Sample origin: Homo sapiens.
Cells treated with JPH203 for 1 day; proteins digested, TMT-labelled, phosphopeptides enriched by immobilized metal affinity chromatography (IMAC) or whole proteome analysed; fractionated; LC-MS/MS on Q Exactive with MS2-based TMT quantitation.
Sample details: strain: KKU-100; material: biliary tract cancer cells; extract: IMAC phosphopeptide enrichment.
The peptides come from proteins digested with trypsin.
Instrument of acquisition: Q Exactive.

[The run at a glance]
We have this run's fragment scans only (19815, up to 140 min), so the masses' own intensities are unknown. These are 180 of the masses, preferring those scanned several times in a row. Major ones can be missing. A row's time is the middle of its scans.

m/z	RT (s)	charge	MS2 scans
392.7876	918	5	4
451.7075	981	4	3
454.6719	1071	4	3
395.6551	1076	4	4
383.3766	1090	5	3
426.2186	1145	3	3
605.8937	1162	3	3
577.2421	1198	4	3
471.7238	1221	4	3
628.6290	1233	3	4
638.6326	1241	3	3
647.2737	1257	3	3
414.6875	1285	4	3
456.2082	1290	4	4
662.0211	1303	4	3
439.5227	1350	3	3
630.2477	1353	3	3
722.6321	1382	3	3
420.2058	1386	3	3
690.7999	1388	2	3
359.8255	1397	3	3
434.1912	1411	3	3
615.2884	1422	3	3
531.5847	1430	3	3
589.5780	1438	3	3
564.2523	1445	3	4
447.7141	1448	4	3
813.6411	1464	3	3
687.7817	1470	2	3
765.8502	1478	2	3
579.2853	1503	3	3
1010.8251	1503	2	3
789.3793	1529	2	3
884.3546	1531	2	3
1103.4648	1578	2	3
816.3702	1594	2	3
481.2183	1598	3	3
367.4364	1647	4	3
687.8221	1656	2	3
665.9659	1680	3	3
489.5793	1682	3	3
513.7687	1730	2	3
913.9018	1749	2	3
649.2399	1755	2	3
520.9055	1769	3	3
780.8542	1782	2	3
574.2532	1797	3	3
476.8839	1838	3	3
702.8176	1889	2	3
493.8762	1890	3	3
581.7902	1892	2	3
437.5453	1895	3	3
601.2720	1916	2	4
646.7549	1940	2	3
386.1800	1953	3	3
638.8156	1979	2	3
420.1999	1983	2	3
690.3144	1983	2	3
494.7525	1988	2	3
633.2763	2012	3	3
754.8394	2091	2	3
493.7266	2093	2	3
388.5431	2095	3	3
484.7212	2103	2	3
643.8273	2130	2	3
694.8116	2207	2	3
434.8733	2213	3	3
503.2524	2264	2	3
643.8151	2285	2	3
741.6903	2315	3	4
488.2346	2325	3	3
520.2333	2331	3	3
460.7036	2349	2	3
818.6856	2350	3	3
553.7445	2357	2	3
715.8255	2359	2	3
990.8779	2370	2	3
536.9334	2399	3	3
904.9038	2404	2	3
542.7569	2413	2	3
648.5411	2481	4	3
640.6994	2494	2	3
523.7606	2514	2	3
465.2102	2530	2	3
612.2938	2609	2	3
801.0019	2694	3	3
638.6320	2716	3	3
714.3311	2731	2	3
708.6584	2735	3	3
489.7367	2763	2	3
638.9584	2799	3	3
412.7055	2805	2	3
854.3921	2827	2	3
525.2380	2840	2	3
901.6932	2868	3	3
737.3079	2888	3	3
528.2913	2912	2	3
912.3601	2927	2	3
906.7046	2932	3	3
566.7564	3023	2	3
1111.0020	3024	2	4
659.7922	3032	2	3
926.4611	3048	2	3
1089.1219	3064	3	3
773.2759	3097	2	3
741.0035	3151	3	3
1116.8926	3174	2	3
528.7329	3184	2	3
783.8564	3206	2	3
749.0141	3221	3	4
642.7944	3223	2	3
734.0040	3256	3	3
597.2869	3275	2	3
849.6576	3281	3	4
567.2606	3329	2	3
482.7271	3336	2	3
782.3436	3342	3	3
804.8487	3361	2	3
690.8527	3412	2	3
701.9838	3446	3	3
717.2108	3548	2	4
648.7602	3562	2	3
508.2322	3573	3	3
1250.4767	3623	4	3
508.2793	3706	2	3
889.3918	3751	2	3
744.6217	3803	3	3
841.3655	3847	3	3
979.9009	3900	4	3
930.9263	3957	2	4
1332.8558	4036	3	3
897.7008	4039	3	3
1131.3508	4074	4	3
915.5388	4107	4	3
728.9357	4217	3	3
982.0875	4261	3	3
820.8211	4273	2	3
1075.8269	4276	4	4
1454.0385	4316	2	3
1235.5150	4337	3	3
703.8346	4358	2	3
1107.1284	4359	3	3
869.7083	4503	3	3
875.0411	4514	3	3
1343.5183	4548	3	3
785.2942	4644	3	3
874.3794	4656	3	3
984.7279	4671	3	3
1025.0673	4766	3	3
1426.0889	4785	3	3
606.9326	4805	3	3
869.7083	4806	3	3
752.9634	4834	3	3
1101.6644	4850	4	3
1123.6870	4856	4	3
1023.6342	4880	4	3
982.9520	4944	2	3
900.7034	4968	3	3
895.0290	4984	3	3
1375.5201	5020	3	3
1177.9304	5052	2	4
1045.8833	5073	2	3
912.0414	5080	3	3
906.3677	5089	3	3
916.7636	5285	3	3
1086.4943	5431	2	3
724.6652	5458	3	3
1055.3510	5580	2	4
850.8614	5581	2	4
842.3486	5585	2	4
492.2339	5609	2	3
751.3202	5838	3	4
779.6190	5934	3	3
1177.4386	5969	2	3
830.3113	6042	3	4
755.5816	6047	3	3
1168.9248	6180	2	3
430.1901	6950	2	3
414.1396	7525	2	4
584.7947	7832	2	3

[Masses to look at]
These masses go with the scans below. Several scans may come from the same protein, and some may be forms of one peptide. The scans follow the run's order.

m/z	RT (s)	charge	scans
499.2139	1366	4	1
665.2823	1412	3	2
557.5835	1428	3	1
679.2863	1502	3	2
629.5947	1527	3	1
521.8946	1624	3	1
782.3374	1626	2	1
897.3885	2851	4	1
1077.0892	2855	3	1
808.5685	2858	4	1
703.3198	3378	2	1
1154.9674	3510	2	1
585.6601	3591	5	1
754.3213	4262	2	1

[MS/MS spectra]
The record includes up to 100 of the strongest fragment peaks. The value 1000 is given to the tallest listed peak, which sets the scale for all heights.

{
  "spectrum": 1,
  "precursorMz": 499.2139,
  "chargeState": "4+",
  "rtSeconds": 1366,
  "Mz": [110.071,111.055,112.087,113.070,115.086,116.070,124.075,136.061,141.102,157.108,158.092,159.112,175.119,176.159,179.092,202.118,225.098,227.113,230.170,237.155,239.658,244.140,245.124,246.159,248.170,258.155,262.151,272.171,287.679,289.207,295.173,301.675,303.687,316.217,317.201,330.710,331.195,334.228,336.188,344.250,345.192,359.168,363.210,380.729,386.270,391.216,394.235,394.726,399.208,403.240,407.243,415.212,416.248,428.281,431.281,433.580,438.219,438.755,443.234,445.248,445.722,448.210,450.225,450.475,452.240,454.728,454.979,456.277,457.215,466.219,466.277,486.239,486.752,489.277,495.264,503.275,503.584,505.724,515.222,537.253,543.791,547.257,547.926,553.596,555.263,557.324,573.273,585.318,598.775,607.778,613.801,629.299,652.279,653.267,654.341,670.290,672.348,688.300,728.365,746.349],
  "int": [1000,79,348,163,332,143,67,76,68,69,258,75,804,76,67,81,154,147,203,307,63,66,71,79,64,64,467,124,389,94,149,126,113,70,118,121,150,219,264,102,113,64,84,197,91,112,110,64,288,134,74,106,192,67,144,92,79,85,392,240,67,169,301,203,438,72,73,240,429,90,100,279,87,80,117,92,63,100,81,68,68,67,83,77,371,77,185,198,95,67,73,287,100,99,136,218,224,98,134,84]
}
Best match: (+229.16)-SRES(+79.97)VDS(+79.97)RDSSHSR
Match confidence: moderate, 80%
Close rivals: (+229.16)-SRES(+79.97)VDSRDS(+79.97)SHSR [very low, 10%]
Too few site-determining ions to place the modification firmly.
Source protein: Thyroid hormone receptor-associated protein 3 (THRAP3, Q9Y2W1)
Annotated peaks for the first candidate: 175.119 = y1 +R; 262.151 = y2 +S; 399.208 = y3 +H; 486.239 = y4 +S; 573.273 = y5 +S; 688.300 = y6 +D; 317.201 = b1 +(+229.16)-S; 237.155 = b2^2+ +R; 301.675 = b3^2+ +E; 157.108 = y1-H2O; 158.092 = y1-NH3; 244.140 = y2-H2O; 245.124 = y2-NH3; 555.263 = y5-H2O; 670.290 = y6-H2O; 457.215 = y8-H3PO4^2+; 456.277 = b2-NH3; 585.318 = b3-NH3; 336.188 = b4-H3PO4^2+; 443.234 = b6-H3PO4^2+; 289.207 = a1; 359.168 = RDS internal; 110.071 = imm(H); 112.087 = imm(R-NH3); 230.170 = tag ion

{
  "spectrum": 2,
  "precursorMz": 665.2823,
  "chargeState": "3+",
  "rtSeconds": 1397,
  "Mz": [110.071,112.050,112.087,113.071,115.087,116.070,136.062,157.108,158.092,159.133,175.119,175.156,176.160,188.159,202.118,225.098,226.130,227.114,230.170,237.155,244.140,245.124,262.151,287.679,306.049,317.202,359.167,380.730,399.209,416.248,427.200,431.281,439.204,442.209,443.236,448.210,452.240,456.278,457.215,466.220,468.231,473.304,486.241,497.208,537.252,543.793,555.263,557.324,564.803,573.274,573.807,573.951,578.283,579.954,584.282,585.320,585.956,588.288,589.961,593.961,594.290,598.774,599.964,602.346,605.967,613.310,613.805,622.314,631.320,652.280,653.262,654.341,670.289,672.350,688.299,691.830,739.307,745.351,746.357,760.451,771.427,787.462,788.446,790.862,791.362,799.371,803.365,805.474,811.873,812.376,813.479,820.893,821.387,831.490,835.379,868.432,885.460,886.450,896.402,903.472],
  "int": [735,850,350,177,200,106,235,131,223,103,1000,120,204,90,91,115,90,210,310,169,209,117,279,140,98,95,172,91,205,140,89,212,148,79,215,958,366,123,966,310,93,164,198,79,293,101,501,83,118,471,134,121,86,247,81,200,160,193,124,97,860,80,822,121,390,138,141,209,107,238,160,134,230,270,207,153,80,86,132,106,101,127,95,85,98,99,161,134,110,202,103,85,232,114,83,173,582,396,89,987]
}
Best match: (+229.16)-SRESVDS(+79.97)RDS(+79.97)SHSR
Match confidence: moderate, 80%
Close rivals: (+229.16)-SRESVDS(+79.97)RDSS(+79.97)HSR [very low, 15%]
Too few site-determining ions to place the modification firmly.
Source protein: Thyroid hormone receptor-associated protein 3 (THRAP3, Q9Y2W1)
Annotated peaks for the first candidate: 175.119 = y1 +R; 262.151 = y2 +S; 399.209 = y3 +H; 486.241 = y4 +S; 317.202 = b1 +(+229.16)-S; 473.304 = b2 +R; 237.155 = b2^2+; 602.346 = b3 +E; 788.446 = b5 +SV; 903.472 = b6 +D; 452.240 = b6^2+; 157.108 = y1-H2O; 158.092 = y1-NH3; 244.140 = y2-H2O; 245.124 = y2-NH3; 468.231 = y4-H2O; 555.263 = y5-H3PO4; 670.289 = y6-H3PO4; 456.278 = b2-NH3; 585.320 = b3-NH3; 672.350 = b4-NH3; 771.427 = b5-NH3; 885.460 = b6-H2O; 886.450 = b6-NH3; 443.236 = b6-H2O^2+; 564.803 = b8-H3PO4^2+; 622.314 = b9-H3PO4^2+; 760.451 = a5; 110.071 = imm(H); 112.087 = imm(R-NH3); 230.170 = tag ion

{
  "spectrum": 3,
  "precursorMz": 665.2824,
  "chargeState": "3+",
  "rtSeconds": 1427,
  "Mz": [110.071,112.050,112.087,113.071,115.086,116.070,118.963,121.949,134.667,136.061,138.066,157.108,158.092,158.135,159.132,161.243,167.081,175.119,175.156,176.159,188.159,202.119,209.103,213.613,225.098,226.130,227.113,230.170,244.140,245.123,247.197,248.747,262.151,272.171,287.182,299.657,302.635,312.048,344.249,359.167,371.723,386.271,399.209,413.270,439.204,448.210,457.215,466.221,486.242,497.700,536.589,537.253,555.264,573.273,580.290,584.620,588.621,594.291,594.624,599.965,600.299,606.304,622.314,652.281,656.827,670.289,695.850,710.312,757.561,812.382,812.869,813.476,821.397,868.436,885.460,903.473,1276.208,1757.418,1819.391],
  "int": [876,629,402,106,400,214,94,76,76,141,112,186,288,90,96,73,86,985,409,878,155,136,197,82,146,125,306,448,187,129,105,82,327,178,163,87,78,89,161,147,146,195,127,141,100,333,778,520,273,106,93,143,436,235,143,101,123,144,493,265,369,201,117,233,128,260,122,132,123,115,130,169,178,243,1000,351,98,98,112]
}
Best match: (+229.16)-S(+79.97)RESVDSRDS(+79.97)SHSR
Match confidence: moderate, 65%
Close rivals: (+229.16)-SRES(+79.97)VDSRDS(+79.97)SHSR [very low, 10%]; (+229.16)-S(+79.97)RESVDS(+79.97)RDSSHSR [very low, 5%]; (+229.16)-S(+79.97)RESVDSRDSS(+79.97)HSR [very low, 5%]
Too few site-determining ions to place the modification firmly.
Source protein: Thyroid hormone receptor-associated protein 3 (THRAP3, Q9Y2W1)
Annotated peaks for the first candidate: 175.119 = y1 +R; 262.151 = y2 +S; 399.209 = y3 +H; 486.242 = y4 +S; 157.108 = y1-H2O; 158.092 = y1-NH3; 244.140 = y2-H2O; 245.123 = y2-NH3; 555.264 = y5-H3PO4; 670.289 = y6-H3PO4; 457.215 = y8-H3PO4^2+; 497.700 = y8-NH3^2+; 885.460 = b6-H3PO4; 622.314 = b9-H3PO4^2+; 359.167 = DSR internal; 110.071 = imm(H); 112.087 = imm(R-NH3); 230.170 = tag ion

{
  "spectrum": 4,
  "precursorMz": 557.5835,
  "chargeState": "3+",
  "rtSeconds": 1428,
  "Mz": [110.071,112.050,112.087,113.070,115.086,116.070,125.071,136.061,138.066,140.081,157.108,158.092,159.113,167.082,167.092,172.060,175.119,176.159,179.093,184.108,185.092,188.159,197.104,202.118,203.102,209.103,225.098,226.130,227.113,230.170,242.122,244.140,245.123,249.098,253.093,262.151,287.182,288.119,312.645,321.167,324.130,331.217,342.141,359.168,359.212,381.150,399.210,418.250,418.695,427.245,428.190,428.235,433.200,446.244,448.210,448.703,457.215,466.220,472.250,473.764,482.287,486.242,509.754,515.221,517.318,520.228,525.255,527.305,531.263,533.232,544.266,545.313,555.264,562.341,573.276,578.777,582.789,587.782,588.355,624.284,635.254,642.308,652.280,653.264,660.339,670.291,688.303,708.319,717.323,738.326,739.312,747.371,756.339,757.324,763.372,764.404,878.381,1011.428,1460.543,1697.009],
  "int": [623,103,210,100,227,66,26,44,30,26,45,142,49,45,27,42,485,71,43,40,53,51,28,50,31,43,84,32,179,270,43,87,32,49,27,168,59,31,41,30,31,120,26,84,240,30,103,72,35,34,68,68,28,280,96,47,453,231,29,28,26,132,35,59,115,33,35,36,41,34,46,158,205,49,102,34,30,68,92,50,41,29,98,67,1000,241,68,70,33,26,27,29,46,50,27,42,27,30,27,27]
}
Best match: (+229.16)-ESVDSRDS(+79.97)SHSR
Match confidence: high, 90%
Close rivals: (+229.16)-ESVDS(+79.97)RDSSHSR [very low, 5%]
Too few site-determining ions to place the modification firmly.
Source protein: Thyroid hormone receptor-associated protein 3 (THRAP3, Q9Y2W1)
Annotated peaks for the first candidate: 175.119 = y1 +R; 262.151 = y2 +S; 399.210 = y3 +H; 486.242 = y4 +S; 359.212 = b1 +(+229.16)-E; 446.244 = b2 +S; 545.313 = b3 +V; 660.339 = b4 +D; 747.371 = b5 +S; 509.754 = b7^2+ +RD; 157.108 = y1-H2O; 158.092 = y1-NH3; 244.140 = y2-H2O; 245.123 = y2-NH3; 555.264 = y5-H3PO4; 670.291 = y6-H3PO4; 457.215 = y8-H3PO4^2+; 428.235 = b2-H2O; 527.305 = b3-H2O; 544.266 = b8-H3PO4^2+; 587.782 = b9-H3PO4^2+; 331.217 = a1; 418.250 = a2; 517.318 = a3; 197.104 = SH-CO internal; 225.098 = SH internal; 359.168 = DSR internal; 110.071 = imm(H); 112.087 = imm(R-NH3); 230.170 = tag ion

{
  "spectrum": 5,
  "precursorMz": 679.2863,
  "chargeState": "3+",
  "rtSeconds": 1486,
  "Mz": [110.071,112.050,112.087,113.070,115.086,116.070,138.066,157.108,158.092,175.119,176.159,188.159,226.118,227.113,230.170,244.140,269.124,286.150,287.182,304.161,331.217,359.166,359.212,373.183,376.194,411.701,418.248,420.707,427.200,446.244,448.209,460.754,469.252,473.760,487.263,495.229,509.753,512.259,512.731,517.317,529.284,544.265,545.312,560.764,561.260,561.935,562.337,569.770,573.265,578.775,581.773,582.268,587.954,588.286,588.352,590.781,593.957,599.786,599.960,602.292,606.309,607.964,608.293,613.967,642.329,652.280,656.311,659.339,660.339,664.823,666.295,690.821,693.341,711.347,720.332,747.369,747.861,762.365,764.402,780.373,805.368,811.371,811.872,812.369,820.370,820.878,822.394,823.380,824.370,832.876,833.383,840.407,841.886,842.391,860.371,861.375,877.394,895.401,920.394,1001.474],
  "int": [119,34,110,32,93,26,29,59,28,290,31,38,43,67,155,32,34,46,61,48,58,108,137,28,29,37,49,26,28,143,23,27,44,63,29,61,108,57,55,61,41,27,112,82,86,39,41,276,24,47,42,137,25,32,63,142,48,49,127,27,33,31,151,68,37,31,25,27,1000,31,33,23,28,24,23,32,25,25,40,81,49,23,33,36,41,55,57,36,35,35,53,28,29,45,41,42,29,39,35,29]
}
Relative to scan 4, the neutral mass is about 365.11 Da heavier. The peaks in common include scan 4's b1, b2, b3, b4, b5, b7^2+ and y1.
Best match: (+229.16)-ESVDSRDS(+79.97)SHS(+79.97)RER
Match confidence: low, 60%
Close rivals: (+229.16)-ESVDSRDSS(+79.97)HS(+79.97)RER [very low, 15%]; (+229.16)-ESVDS(+79.97)RDSSHS(+79.97)RER [very low, 10%]; (+229.16)-ESVDSRDS(+79.97)S(+79.97)HSRER [very low, 5%]
Too few site-determining ions to place the modification firmly.
Source protein: Thyroid hormone receptor-associated protein 3 (THRAP3, Q9Y2W1)
Annotated peaks for the first candidate: 175.119 = y1 +R; 304.161 = y2 +E; 359.212 = b1 +(+229.16)-E; 446.244 = b2 +S; 545.312 = b3 +V; 660.339 = b4 +D; 747.369 = b5 +S; 509.753 = b7^2+ +RD; 157.108 = y1-H2O; 158.092 = y1-NH3; 286.150 = y2-H2O; 529.284 = y4-H3PO4; 642.329 = b4-H2O; 1001.474 = b7-NH3; 544.265 = b8-H3PO4^2+; 656.311 = b10-H3PO4^2+; 331.217 = a1; 418.248 = a2; 517.317 = a3; 359.166 = DSR internal; 110.071 = imm(H); 112.087 = imm(R-NH3); 230.170 = tag ion

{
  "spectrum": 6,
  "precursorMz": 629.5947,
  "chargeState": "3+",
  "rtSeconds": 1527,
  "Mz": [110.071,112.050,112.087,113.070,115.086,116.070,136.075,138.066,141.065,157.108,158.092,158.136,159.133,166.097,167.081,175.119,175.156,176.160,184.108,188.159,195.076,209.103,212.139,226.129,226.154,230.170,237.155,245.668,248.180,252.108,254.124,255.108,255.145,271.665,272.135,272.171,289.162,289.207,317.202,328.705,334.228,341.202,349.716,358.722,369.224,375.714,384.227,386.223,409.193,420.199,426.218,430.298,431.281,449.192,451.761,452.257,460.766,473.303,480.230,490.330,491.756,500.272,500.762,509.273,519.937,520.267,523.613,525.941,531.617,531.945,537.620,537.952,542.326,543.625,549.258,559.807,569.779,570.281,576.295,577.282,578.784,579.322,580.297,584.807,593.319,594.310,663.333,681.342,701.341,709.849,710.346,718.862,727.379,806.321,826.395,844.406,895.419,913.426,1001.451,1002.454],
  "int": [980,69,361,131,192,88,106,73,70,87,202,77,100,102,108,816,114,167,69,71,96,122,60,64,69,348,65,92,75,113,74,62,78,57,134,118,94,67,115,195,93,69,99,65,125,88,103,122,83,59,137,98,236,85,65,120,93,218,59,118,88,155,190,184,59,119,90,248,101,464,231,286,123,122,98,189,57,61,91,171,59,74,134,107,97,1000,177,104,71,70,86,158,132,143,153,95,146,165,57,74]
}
Best match: (+229.16)-SRS(+79.97)RS(+79.97)YS(+79.97)PAHNR
Match confidence: high, 90%
Close rivals: (+229.16)-SRS(+79.97)RSY(+79.97)S(+79.97)PAHNR [very low, 5%]
Too few site-determining ions to place the modification firmly.
Source protein: Thyroid hormone receptor-associated protein 3 (THRAP3, Q9Y2W1)
Annotated peaks for the first candidate: 175.119 = y1 +R; 289.162 = y2 +N; 426.218 = y3 +H; 594.310 = y5 +PA; 317.202 = b1 +(+229.16)-S; 473.303 = b2 +R; 237.155 = b2^2+; 157.108 = y1-H2O; 158.092 = y1-NH3; 272.135 = y2-NH3; 409.193 = y3-NH3; 480.230 = y4-NH3; 577.282 = y5-NH3; 663.333 = y6-H3PO4; 826.395 = y7-H3PO4; 542.326 = b3-H3PO4; 271.665 = b3-H3PO4^2+; 349.716 = b4-H3PO4^2+; 289.207 = a1; 420.199 = PAHN internal; 110.071 = imm(H); 112.087 = imm(R-NH3); 136.075 = imm(Y); 230.170 = tag ion

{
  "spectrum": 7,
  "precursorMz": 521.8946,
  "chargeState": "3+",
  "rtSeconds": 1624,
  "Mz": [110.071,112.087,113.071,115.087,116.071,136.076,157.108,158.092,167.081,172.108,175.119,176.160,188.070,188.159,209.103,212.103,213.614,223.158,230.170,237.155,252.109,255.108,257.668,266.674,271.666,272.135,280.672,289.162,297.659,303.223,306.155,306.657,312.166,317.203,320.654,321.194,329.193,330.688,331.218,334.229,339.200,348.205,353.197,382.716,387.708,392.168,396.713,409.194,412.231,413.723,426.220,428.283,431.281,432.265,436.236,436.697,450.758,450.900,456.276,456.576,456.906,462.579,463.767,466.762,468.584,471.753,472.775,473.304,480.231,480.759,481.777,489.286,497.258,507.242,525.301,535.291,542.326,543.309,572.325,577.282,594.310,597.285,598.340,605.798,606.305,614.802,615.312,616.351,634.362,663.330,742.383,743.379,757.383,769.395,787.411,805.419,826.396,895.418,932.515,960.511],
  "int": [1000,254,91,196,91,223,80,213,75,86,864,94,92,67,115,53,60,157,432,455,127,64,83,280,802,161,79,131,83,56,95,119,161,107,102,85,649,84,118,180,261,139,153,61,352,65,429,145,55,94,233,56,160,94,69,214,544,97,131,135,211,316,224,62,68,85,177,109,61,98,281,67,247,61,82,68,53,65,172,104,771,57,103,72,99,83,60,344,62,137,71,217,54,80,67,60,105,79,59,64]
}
Compared with scan 6, the neutral mass is about 323.10 Da lighter. Shared peaks include scan 6's b1, b2, b2^2+, y1, y2, y3 and y5.
Best match: (+229.16)-SRS(+79.97)YS(+79.97)PAHNR
Match confidence: very high, 99%
Source protein: Thyroid hormone receptor-associated protein 3 (THRAP3, Q9Y2W1)
Annotated peaks: 175.119 = y1 +R; 289.162 = y2 +N; 426.220 = y3 +H; 213.614 = y3^2+; 497.258 = y4 +A; 594.310 = y5 +P; 297.659 = y5^2+; 317.203 = b1 +(+229.16)-S; 473.304 = b2 +R; 237.155 = b2^2+; 320.654 = b3^2+ +S(+79.97); 157.108 = y1-H2O; 158.092 = y1-NH3; 272.135 = y2-NH3; 409.194 = y3-NH3; 480.231 = y4-NH3; 577.282 = y5-NH3; 663.330 = y6-H3PO4; 826.396 = y7-H3PO4; 456.276 = b2-NH3; 542.326 = b3-H3PO4; 271.666 = b3-H3PO4^2+; 353.197 = b4-H3PO4^2+; 436.697 = b5-H3PO4^2+; 306.155 = PAH internal; 110.071 = imm(H); 112.087 = imm(R-NH3); 136.076 = imm(Y); 230.170 = tag ion

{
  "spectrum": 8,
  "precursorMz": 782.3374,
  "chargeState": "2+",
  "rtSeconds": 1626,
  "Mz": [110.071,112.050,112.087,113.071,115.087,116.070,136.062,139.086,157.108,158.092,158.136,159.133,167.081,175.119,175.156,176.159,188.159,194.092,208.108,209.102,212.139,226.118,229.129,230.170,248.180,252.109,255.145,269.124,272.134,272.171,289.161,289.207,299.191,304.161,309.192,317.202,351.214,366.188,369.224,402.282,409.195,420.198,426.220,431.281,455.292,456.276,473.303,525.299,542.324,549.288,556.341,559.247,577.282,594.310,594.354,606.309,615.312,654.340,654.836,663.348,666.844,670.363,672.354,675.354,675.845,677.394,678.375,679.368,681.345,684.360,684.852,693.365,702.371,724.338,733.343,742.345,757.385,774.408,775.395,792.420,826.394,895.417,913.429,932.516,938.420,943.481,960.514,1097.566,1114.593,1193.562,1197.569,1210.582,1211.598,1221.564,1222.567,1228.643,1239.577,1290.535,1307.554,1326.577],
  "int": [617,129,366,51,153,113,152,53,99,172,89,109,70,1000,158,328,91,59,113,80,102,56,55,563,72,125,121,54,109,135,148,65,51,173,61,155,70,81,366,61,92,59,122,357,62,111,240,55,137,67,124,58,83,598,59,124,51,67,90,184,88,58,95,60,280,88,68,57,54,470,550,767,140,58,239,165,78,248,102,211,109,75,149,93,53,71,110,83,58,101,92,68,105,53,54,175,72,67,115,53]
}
The same neutral mass as scan 7, in a different charge state and at about the same time. Recurring here: that scan's b1, b2, y1, y2, y3 and y5.
Best match: (+229.16)-SRS(+79.97)YS(+79.97)PAHNR
Match confidence: high, 85%
Close rivals: (+229.16)-SRSY(+79.97)S(+79.97)PAHNR [very low, 5%]; (+229.16)-SRS(+79.97)Y(+79.97)SPAHNR [very low, 5%]
Too few site-determining ions to place the modification firmly.
Source protein: Thyroid hormone receptor-associated protein 3 (THRAP3, Q9Y2W1)
Annotated peaks for the first candidate: 175.119 = y1 +R; 289.161 = y2 +N; 426.220 = y3 +H; 594.310 = y5 +PA; 317.202 = b1 +(+229.16)-S; 473.303 = b2 +R; 157.108 = y1-H2O; 158.092 = y1-NH3; 272.134 = y2-NH3; 409.195 = y3-NH3; 577.282 = y5-NH3; 826.394 = y7-H3PO4; 455.292 = b2-H2O; 456.276 = b2-NH3; 542.324 = b3-H3PO4; 289.207 = a1; 733.343 = p-H3PO4^2+; 420.198 = PAHN internal; 110.071 = imm(H); 112.087 = imm(R-NH3); 230.170 = tag ion

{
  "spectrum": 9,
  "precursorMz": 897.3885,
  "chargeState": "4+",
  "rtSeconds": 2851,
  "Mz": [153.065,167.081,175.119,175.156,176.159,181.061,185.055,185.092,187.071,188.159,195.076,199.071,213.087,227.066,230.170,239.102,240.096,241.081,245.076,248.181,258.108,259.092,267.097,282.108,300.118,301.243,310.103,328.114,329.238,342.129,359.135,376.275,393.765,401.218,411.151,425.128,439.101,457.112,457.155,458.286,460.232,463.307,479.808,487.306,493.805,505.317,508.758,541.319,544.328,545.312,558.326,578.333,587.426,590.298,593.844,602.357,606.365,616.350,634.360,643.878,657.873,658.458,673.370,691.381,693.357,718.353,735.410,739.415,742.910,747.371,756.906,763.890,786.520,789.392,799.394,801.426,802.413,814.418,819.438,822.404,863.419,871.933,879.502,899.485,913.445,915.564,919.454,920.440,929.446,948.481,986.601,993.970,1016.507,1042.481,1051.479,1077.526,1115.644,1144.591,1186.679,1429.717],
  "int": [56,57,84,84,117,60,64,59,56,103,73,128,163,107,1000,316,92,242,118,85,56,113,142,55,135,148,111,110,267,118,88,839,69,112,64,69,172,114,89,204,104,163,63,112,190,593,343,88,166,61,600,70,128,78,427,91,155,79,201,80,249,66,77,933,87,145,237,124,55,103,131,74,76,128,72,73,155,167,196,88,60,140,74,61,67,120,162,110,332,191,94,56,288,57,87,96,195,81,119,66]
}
Best match: (+229.16)-K(+229.16)AQEAEAQS(+79.97)EDDDEDT(+79.97)EEEQGEEK(+229.16)
Match confidence: high, 90%
Source protein: Nucleolar MIF4G domain-containing protein 1 (NOM1, Q5C9Z4)
Annotated peaks: 376.275 = y1 +K(+229.16); 505.317 = y2 +E; 634.360 = y3 +E; 691.381 = y4 +G; 819.438 = y5 +Q; 948.481 = y6 +E; 1077.526 = y7 +E; 587.426 = b1 +(+229.16)-K(+229.16); 658.458 = b2 +A; 786.520 = b3 +Q; 393.765 = b3^2+; 915.564 = b4 +E; 458.286 = b4^2+; 986.601 = b5 +A; 493.805 = b5^2+; 1115.644 = b6 +E; 558.326 = b6^2+; 1186.679 = b7 +A; 593.844 = b7^2+; 657.873 = b8^2+ +Q; 487.306 = y2-H2O; 616.350 = y3-H2O; 673.370 = y4-H2O; 801.426 = y5-H2O; 802.413 = y5-NH3; 401.218 = y5-H2O^2+; 756.906 = b10-H3PO4^2+; 814.418 = b11-H3PO4^2+; 871.933 = b12-H3PO4^2+; 929.446 = b13-H3PO4^2+; 993.970 = b14-H3PO4^2+; 1051.479 = b15-H3PO4^2+; 187.071 = GE internal; 227.066 = ED-H2O internal; 240.096 = QE-H2O internal; 241.081 = EE-H2O internal; 245.076 = ED internal; 258.108 = QE internal; 259.092 = EE internal; 230.170 = tag ion

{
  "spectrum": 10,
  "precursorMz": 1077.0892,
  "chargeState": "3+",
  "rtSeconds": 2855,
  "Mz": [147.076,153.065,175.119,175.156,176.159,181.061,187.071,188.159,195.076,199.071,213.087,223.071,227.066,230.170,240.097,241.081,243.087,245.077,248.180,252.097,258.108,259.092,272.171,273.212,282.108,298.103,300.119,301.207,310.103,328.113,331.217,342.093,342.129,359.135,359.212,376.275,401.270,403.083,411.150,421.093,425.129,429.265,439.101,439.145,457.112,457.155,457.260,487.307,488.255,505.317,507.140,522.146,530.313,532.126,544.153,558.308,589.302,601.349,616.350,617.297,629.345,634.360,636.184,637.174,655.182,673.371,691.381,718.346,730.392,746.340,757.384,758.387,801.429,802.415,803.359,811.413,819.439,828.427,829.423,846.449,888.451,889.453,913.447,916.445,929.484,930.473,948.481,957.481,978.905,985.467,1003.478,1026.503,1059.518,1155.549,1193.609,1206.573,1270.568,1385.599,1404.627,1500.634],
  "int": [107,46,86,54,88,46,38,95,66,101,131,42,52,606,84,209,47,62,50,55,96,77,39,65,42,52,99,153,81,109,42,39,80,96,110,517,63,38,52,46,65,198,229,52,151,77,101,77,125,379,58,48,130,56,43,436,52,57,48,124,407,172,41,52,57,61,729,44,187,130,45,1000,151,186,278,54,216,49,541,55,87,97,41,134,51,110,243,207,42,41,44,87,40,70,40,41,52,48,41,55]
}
Against scan 9, this peptide measures about 357.28 Da lighter. Recurring here: that scan's y1, y2, y3, y4, y5 and y6.
Best match: (+229.16)-AQEAEAQS(+79.97)EDDDEDT(+79.97)EEEQGEEK(+229.16)
Match confidence: very high, 99%
Source protein: Nucleolar MIF4G domain-containing protein 1 (NOM1, Q5C9Z4)
Annotated peaks: 376.275 = y1 +K(+229.16); 505.317 = y2 +E; 634.360 = y3 +E; 691.381 = y4 +G; 819.439 = y5 +Q; 948.481 = y6 +E; 1206.573 = y8 +EE; 301.207 = b1 +(+229.16)-A; 429.265 = b2 +Q; 558.308 = b3 +E; 629.345 = b4 +A; 758.387 = b5 +E; 829.423 = b6 +A; 957.481 = b7 +Q; 487.307 = y2-H2O; 616.350 = y3-H2O; 673.371 = y4-H2O; 801.429 = y5-H2O; 802.415 = y5-NH3; 930.473 = y6-H2O; 1059.518 = y7-H2O; 1404.627 = y10-H3PO4; 811.413 = b6-H2O; 1026.503 = b8-H3PO4; 1155.549 = b9-H3PO4; 1270.568 = b10-H3PO4; 1385.599 = b11-H3PO4; 1500.634 = b12-H3PO4; 273.212 = a1; 401.270 = a2; 530.313 = a3; 601.349 = a4; 730.392 = a5; 929.484 = a7; 187.071 = GE internal; 227.066 = ED-H2O internal; 240.097 = QE-H2O internal; 241.081 = EE-H2O internal; 245.077 = ED internal; 258.108 = QE internal; 259.092 = EE internal; 230.170 = tag ion

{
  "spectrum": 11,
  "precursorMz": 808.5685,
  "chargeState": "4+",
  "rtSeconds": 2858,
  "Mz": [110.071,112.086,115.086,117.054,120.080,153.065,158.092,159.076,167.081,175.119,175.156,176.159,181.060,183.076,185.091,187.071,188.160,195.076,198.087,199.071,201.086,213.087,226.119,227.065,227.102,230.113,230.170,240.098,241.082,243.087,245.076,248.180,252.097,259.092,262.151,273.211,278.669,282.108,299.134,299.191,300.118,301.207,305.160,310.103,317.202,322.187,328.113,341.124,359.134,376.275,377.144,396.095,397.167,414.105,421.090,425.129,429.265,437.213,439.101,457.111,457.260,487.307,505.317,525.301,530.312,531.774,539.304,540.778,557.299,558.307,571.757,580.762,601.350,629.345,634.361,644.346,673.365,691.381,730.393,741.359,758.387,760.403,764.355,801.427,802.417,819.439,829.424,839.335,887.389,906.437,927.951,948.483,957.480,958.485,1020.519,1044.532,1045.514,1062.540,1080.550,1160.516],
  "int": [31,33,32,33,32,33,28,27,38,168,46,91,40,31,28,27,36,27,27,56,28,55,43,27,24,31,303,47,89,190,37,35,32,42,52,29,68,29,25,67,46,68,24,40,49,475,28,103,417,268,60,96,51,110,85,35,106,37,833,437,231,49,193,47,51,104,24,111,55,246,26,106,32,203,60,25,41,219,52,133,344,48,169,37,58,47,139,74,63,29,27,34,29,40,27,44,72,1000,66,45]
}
Best match: (+229.16)-AQEAEAQS(+79.97)EDDDEDT(+79.97)EEEQGEEK(+229.16) with an M+2 precursor
Match confidence: very high, 99%
Source protein: Nucleolar MIF4G domain-containing protein 1 (NOM1, Q5C9Z4)
Annotated peaks: 376.275 = y1 +K(+229.16); 505.317 = y2 +E; 634.361 = y3 +E; 691.381 = y4 +G; 819.439 = y5 +Q; 948.483 = y6 +E; 301.207 = b1 +(+229.16)-A; 429.265 = b2 +Q; 558.307 = b3 +E; 629.345 = b4 +A; 758.387 = b5 +E; 829.424 = b6 +A; 957.480 = b7 +Q; 487.307 = y2-H2O; 673.365 = y4-H2O; 801.427 = y5-H2O; 802.417 = y5-NH3; 741.359 = b5-NH3; 273.211 = a1; 530.312 = a3; 601.350 = a4; 730.393 = a5; 230.170 = tag ion; 958.485 = b7 isotope

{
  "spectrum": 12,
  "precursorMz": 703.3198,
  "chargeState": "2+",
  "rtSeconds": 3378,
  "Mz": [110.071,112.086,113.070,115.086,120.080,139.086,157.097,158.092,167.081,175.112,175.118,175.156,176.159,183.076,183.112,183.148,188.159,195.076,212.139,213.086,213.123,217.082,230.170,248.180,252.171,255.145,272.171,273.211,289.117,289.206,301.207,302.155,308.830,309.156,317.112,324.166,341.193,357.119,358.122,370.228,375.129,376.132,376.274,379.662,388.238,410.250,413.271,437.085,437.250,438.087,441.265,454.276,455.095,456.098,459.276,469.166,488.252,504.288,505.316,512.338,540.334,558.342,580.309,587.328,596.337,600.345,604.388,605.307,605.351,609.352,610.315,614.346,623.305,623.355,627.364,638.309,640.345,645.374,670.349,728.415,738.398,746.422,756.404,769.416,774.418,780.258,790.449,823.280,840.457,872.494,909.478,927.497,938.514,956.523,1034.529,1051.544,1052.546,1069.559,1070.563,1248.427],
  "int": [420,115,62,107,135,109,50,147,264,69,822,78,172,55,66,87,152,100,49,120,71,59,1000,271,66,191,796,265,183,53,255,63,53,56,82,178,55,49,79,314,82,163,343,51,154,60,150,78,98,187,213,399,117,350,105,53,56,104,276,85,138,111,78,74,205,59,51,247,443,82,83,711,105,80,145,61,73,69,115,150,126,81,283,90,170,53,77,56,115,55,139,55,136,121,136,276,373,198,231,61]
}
Best match: (+229.16)-AS(+79.97)AVSELS(+79.97)PR
Match confidence: very high, 99%
Source protein: Thyroid hormone receptor-associated protein 3 (THRAP3, Q9Y2W1)
Annotated peaks: 175.118 = y1 +R; 272.171 = y2 +P; 301.207 = b1 +(+229.16)-A; 638.309 = b4 +S(+79.97)AV; 158.092 = y1-NH3; 255.145 = y2-NH3; 341.193 = y3-H3PO4; 454.276 = y4-H3PO4; 670.349 = y6-H3PO4; 769.416 = y7-H3PO4; 840.457 = y8-H3PO4; 370.228 = b2-H3PO4; 441.265 = b3-H3PO4; 540.334 = b4-H3PO4; 627.364 = b5-H3PO4; 756.404 = b6-H3PO4; 273.211 = a1; 610.315 = a4; 112.086 = imm(R-NH3); 230.170 = tag ion

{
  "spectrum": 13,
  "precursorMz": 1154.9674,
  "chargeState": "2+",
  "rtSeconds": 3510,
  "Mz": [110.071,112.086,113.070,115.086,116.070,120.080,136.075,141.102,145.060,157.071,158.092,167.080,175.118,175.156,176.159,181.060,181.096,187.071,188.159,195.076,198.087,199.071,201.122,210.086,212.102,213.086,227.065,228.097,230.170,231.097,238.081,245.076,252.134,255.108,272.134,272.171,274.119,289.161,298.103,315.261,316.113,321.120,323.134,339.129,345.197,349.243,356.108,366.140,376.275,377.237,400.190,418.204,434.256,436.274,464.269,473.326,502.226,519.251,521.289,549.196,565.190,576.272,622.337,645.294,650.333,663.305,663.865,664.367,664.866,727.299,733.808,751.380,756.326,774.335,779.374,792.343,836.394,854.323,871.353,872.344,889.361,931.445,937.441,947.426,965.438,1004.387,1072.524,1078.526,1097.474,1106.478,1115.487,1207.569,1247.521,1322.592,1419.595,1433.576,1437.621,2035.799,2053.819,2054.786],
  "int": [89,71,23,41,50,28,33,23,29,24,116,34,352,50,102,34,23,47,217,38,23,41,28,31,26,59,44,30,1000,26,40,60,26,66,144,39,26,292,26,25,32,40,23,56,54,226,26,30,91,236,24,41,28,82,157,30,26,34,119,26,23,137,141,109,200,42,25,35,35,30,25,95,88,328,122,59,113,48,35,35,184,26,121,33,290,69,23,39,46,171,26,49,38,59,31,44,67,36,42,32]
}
Best match: (+229.16)-FSGEEGEIEDDES(+79.97)GTENR
Match confidence: very high, 99%
Source protein: Thyroid hormone receptor-associated protein 3 (THRAP3, Q9Y2W1)
Annotated peaks: 175.118 = y1 +R; 289.161 = y2 +N; 418.204 = y3 +E; 519.251 = y4 +T; 576.272 = y5 +G; 377.237 = b1 +(+229.16)-F; 464.269 = b2 +S; 521.289 = b3 +G; 650.333 = b4 +E; 779.374 = b5 +E; 836.394 = b6 +G; 965.438 = b7 +E; 1078.526 = b8 +I; 1207.569 = b9 +E; 1322.592 = b10 +D; 1437.621 = b11 +D; 158.092 = y1-NH3; 272.134 = y2-NH3; 400.190 = y3-H2O; 502.226 = y4-NH3; 645.294 = y6-H3PO4; 774.335 = y7-H3PO4; 889.361 = y8-H3PO4; 1004.387 = y9-H3PO4; 947.426 = b7-H2O; 1419.595 = b11-H2O; 349.243 = a1; 436.274 = a2; 622.337 = a4; 751.380 = a5; 937.441 = a7; 145.060 = SG internal; 187.071 = GE internal; 213.086 = TE-H2O internal; 227.065 = ED-H2O internal; 231.097 = TE internal; 245.076 = ED internal; 298.103 = GEE-H2O internal; 316.113 = GEE internal; 112.086 = imm(R-NH3); 120.080 = imm(F); 230.170 = tag ion

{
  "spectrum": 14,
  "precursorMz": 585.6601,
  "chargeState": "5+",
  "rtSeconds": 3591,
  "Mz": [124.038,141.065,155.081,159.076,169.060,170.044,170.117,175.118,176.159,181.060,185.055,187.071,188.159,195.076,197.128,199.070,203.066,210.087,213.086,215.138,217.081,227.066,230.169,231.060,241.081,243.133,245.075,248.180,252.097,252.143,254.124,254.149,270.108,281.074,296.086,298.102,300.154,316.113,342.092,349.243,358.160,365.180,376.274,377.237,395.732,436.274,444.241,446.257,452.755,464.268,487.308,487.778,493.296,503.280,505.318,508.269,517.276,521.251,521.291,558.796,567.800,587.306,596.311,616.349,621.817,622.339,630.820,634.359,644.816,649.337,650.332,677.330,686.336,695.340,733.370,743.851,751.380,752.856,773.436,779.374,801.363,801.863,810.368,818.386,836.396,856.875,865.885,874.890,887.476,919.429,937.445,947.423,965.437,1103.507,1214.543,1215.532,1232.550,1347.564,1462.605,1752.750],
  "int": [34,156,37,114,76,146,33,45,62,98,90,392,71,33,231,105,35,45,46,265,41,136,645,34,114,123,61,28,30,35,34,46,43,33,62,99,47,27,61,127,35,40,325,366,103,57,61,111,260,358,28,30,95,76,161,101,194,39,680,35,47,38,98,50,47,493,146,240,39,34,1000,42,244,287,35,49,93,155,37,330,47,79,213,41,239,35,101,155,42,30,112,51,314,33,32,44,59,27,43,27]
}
Relative to scan 13, this peptide measures about 615.34 Da heavier. The peaks in common include scan 13's b1, b2, b3, b4, b5, b6 and b7.
Best match: (+229.16)-FSGEEGEIEDDES(+79.97)GTENREEK(+229.16)
Match confidence: moderate, 80%
Close rivals: (+229.16)-FSGEEGEIEDDESGT(+79.97)ENREEK(+229.16) [very low, 15%]
Too few site-determining ions to place the modification firmly.
Source protein: Thyroid hormone receptor-associated protein 3 (THRAP3, Q9Y2W1)
Annotated peaks for the first candidate: 376.274 = y1 +K(+229.16); 505.318 = y2 +E; 634.359 = y3 +E; 395.732 = y4^2+ +R; 452.755 = y5^2+ +N; 517.276 = y6^2+ +E; 567.800 = y7^2+ +T; 596.311 = y8^2+ +G; 377.237 = b1 +(+229.16)-F; 464.268 = b2 +S; 521.291 = b3 +G; 650.332 = b4 +E; 779.374 = b5 +E; 836.396 = b6 +G; 965.437 = b7 +E; 487.308 = y2-H2O; 616.349 = y3-H2O; 773.436 = y4-NH3; 887.476 = y5-NH3; 444.241 = y5-NH3^2+; 508.269 = y6-H2O^2+; 558.796 = y7-H2O^2+; 587.306 = y8-H2O^2+; 630.820 = y9-H3PO4^2+; 695.340 = y10-H3PO4^2+; 752.856 = y11-H3PO4^2+; 810.368 = y12-H3PO4^2+; 874.890 = y13-H3PO4^2+; 446.257 = b2-H2O; 503.280 = b3-H2O; 818.386 = b6-H2O; 947.423 = b7-H2O; 349.243 = a1; 436.274 = a2; 493.296 = a3; 622.339 = a4; 751.380 = a5; 937.445 = a7; 141.065 = GT-H2O internal; 159.076 = GT internal; 169.060 = GE-H2O internal; 187.071 = GE internal; 203.066 = DD-CO internal; 215.138 = EI-CO internal; 217.081 = ED-CO internal; 227.066 = ED-H2O internal; 231.060 = DD internal; 243.133 = EI internal; 245.075 = ED internal; 298.102 = GEE-H2O internal; 300.154 = GEI internal; 316.113 = GEE internal; 358.160 = IED internal; 230.169 = tag ion

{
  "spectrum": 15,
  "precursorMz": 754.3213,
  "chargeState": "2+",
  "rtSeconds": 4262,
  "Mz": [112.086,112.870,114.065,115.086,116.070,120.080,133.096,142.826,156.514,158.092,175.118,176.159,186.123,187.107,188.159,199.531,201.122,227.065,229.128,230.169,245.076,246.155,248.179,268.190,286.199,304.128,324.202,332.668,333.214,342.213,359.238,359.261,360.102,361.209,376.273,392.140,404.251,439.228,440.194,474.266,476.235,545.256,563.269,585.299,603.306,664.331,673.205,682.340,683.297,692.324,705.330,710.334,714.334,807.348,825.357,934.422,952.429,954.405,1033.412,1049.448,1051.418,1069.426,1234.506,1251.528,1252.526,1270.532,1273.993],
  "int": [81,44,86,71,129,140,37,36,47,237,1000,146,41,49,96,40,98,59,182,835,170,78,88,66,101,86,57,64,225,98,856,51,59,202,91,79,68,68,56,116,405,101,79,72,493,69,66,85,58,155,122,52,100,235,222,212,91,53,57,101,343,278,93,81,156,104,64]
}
Best match: (+229.16)-MDS(+79.97)FDEDLAR
Match confidence: very high, 99%
Source protein: Thyroid hormone receptor-associated protein 3 (THRAP3, Q9Y2W1)
Annotated peaks: 175.118 = y1 +R; 246.155 = y2 +A; 359.238 = y3 +L; 474.266 = y4 +D; 603.306 = y5 +E; 361.209 = b1 +(+229.16)-M; 476.235 = b2 +D; 158.092 = y1-NH3; 229.128 = y2-NH3; 342.213 = y3-NH3; 585.299 = y5-H2O; 934.422 = y8-H3PO4; 1049.448 = y9-H3PO4; 545.256 = b3-H3PO4; 692.324 = b4-H3PO4; 807.348 = b5-H3PO4; 1051.418 = b7-H3PO4; 333.214 = a1; 705.330 = p-H3PO4^2+; 227.065 = DE-H2O internal; 245.076 = DE internal; 360.102 = DED internal; 112.086 = imm(R-NH3); 120.080 = imm(F); 230.169 = tag ion

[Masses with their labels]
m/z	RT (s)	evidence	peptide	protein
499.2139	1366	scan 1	(+229.16)-SRES(+79.97)VDS(+79.97)RDSSHSR (site uncertain)	THRAP3
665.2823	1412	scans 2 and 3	(+229.16)-SRESVDS(+79.97)RDS(+79.97)SHSR (site uncertain)	THRAP3
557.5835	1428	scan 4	(+229.16)-ESVDSRDS(+79.97)SHSR (site uncertain)	THRAP3
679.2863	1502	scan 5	(+229.16)-ESVDSRDS(+79.97)SHS(+79.97)RER (site uncertain)	THRAP3
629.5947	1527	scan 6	(+229.16)-SRS(+79.97)RS(+79.97)YS(+79.97)PAHNR (site uncertain)	THRAP3
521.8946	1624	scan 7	(+229.16)-SRS(+79.97)YS(+79.97)PAHNR	THRAP3
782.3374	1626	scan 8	(+229.16)-SRS(+79.97)YS(+79.97)PAHNR (site uncertain)	THRAP3
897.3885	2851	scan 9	(+229.16)-K(+229.16)AQEAEAQS(+79.97)EDDDEDT(+79.97)EEEQGEEK(+229.16)	NOM1
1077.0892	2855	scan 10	(+229.16)-AQEAEAQS(+79.97)EDDDEDT(+79.97)EEEQGEEK(+229.16)	NOM1
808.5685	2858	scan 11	(+229.16)-AQEAEAQS(+79.97)EDDDEDT(+79.97)EEEQGEEK(+229.16) with an M+2 precursor	NOM1
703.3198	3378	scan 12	(+229.16)-AS(+79.97)AVSELS(+79.97)PR	THRAP3
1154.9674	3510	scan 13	(+229.16)-FSGEEGEIEDDES(+79.97)GTENR	THRAP3
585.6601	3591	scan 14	(+229.16)-FSGEEGEIEDDES(+79.97)GTENREEK(+229.16) (site uncertain)	THRAP3
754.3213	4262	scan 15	(+229.16)-MDS(+79.97)FDEDLAR	THRAP3

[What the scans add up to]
- Scans 1, 2, 3, 4, 5, 6, 7, 8, 12, 13, 14 and 15: 9 peptides of Thyroid hormone receptor-associated protein 3 (THRAP3, Q9Y2W1). These scans cover residues 49-60, 236-245, 573-582, 737-752 and 927-947 of its 955 residues.
- Scans 9, 10 and 11: 2 peptides of Nucleolar MIF4G domain-containing protein 1 (NOM1, Q5C9Z4). These scans cover residues 272-295 of its 860 residues.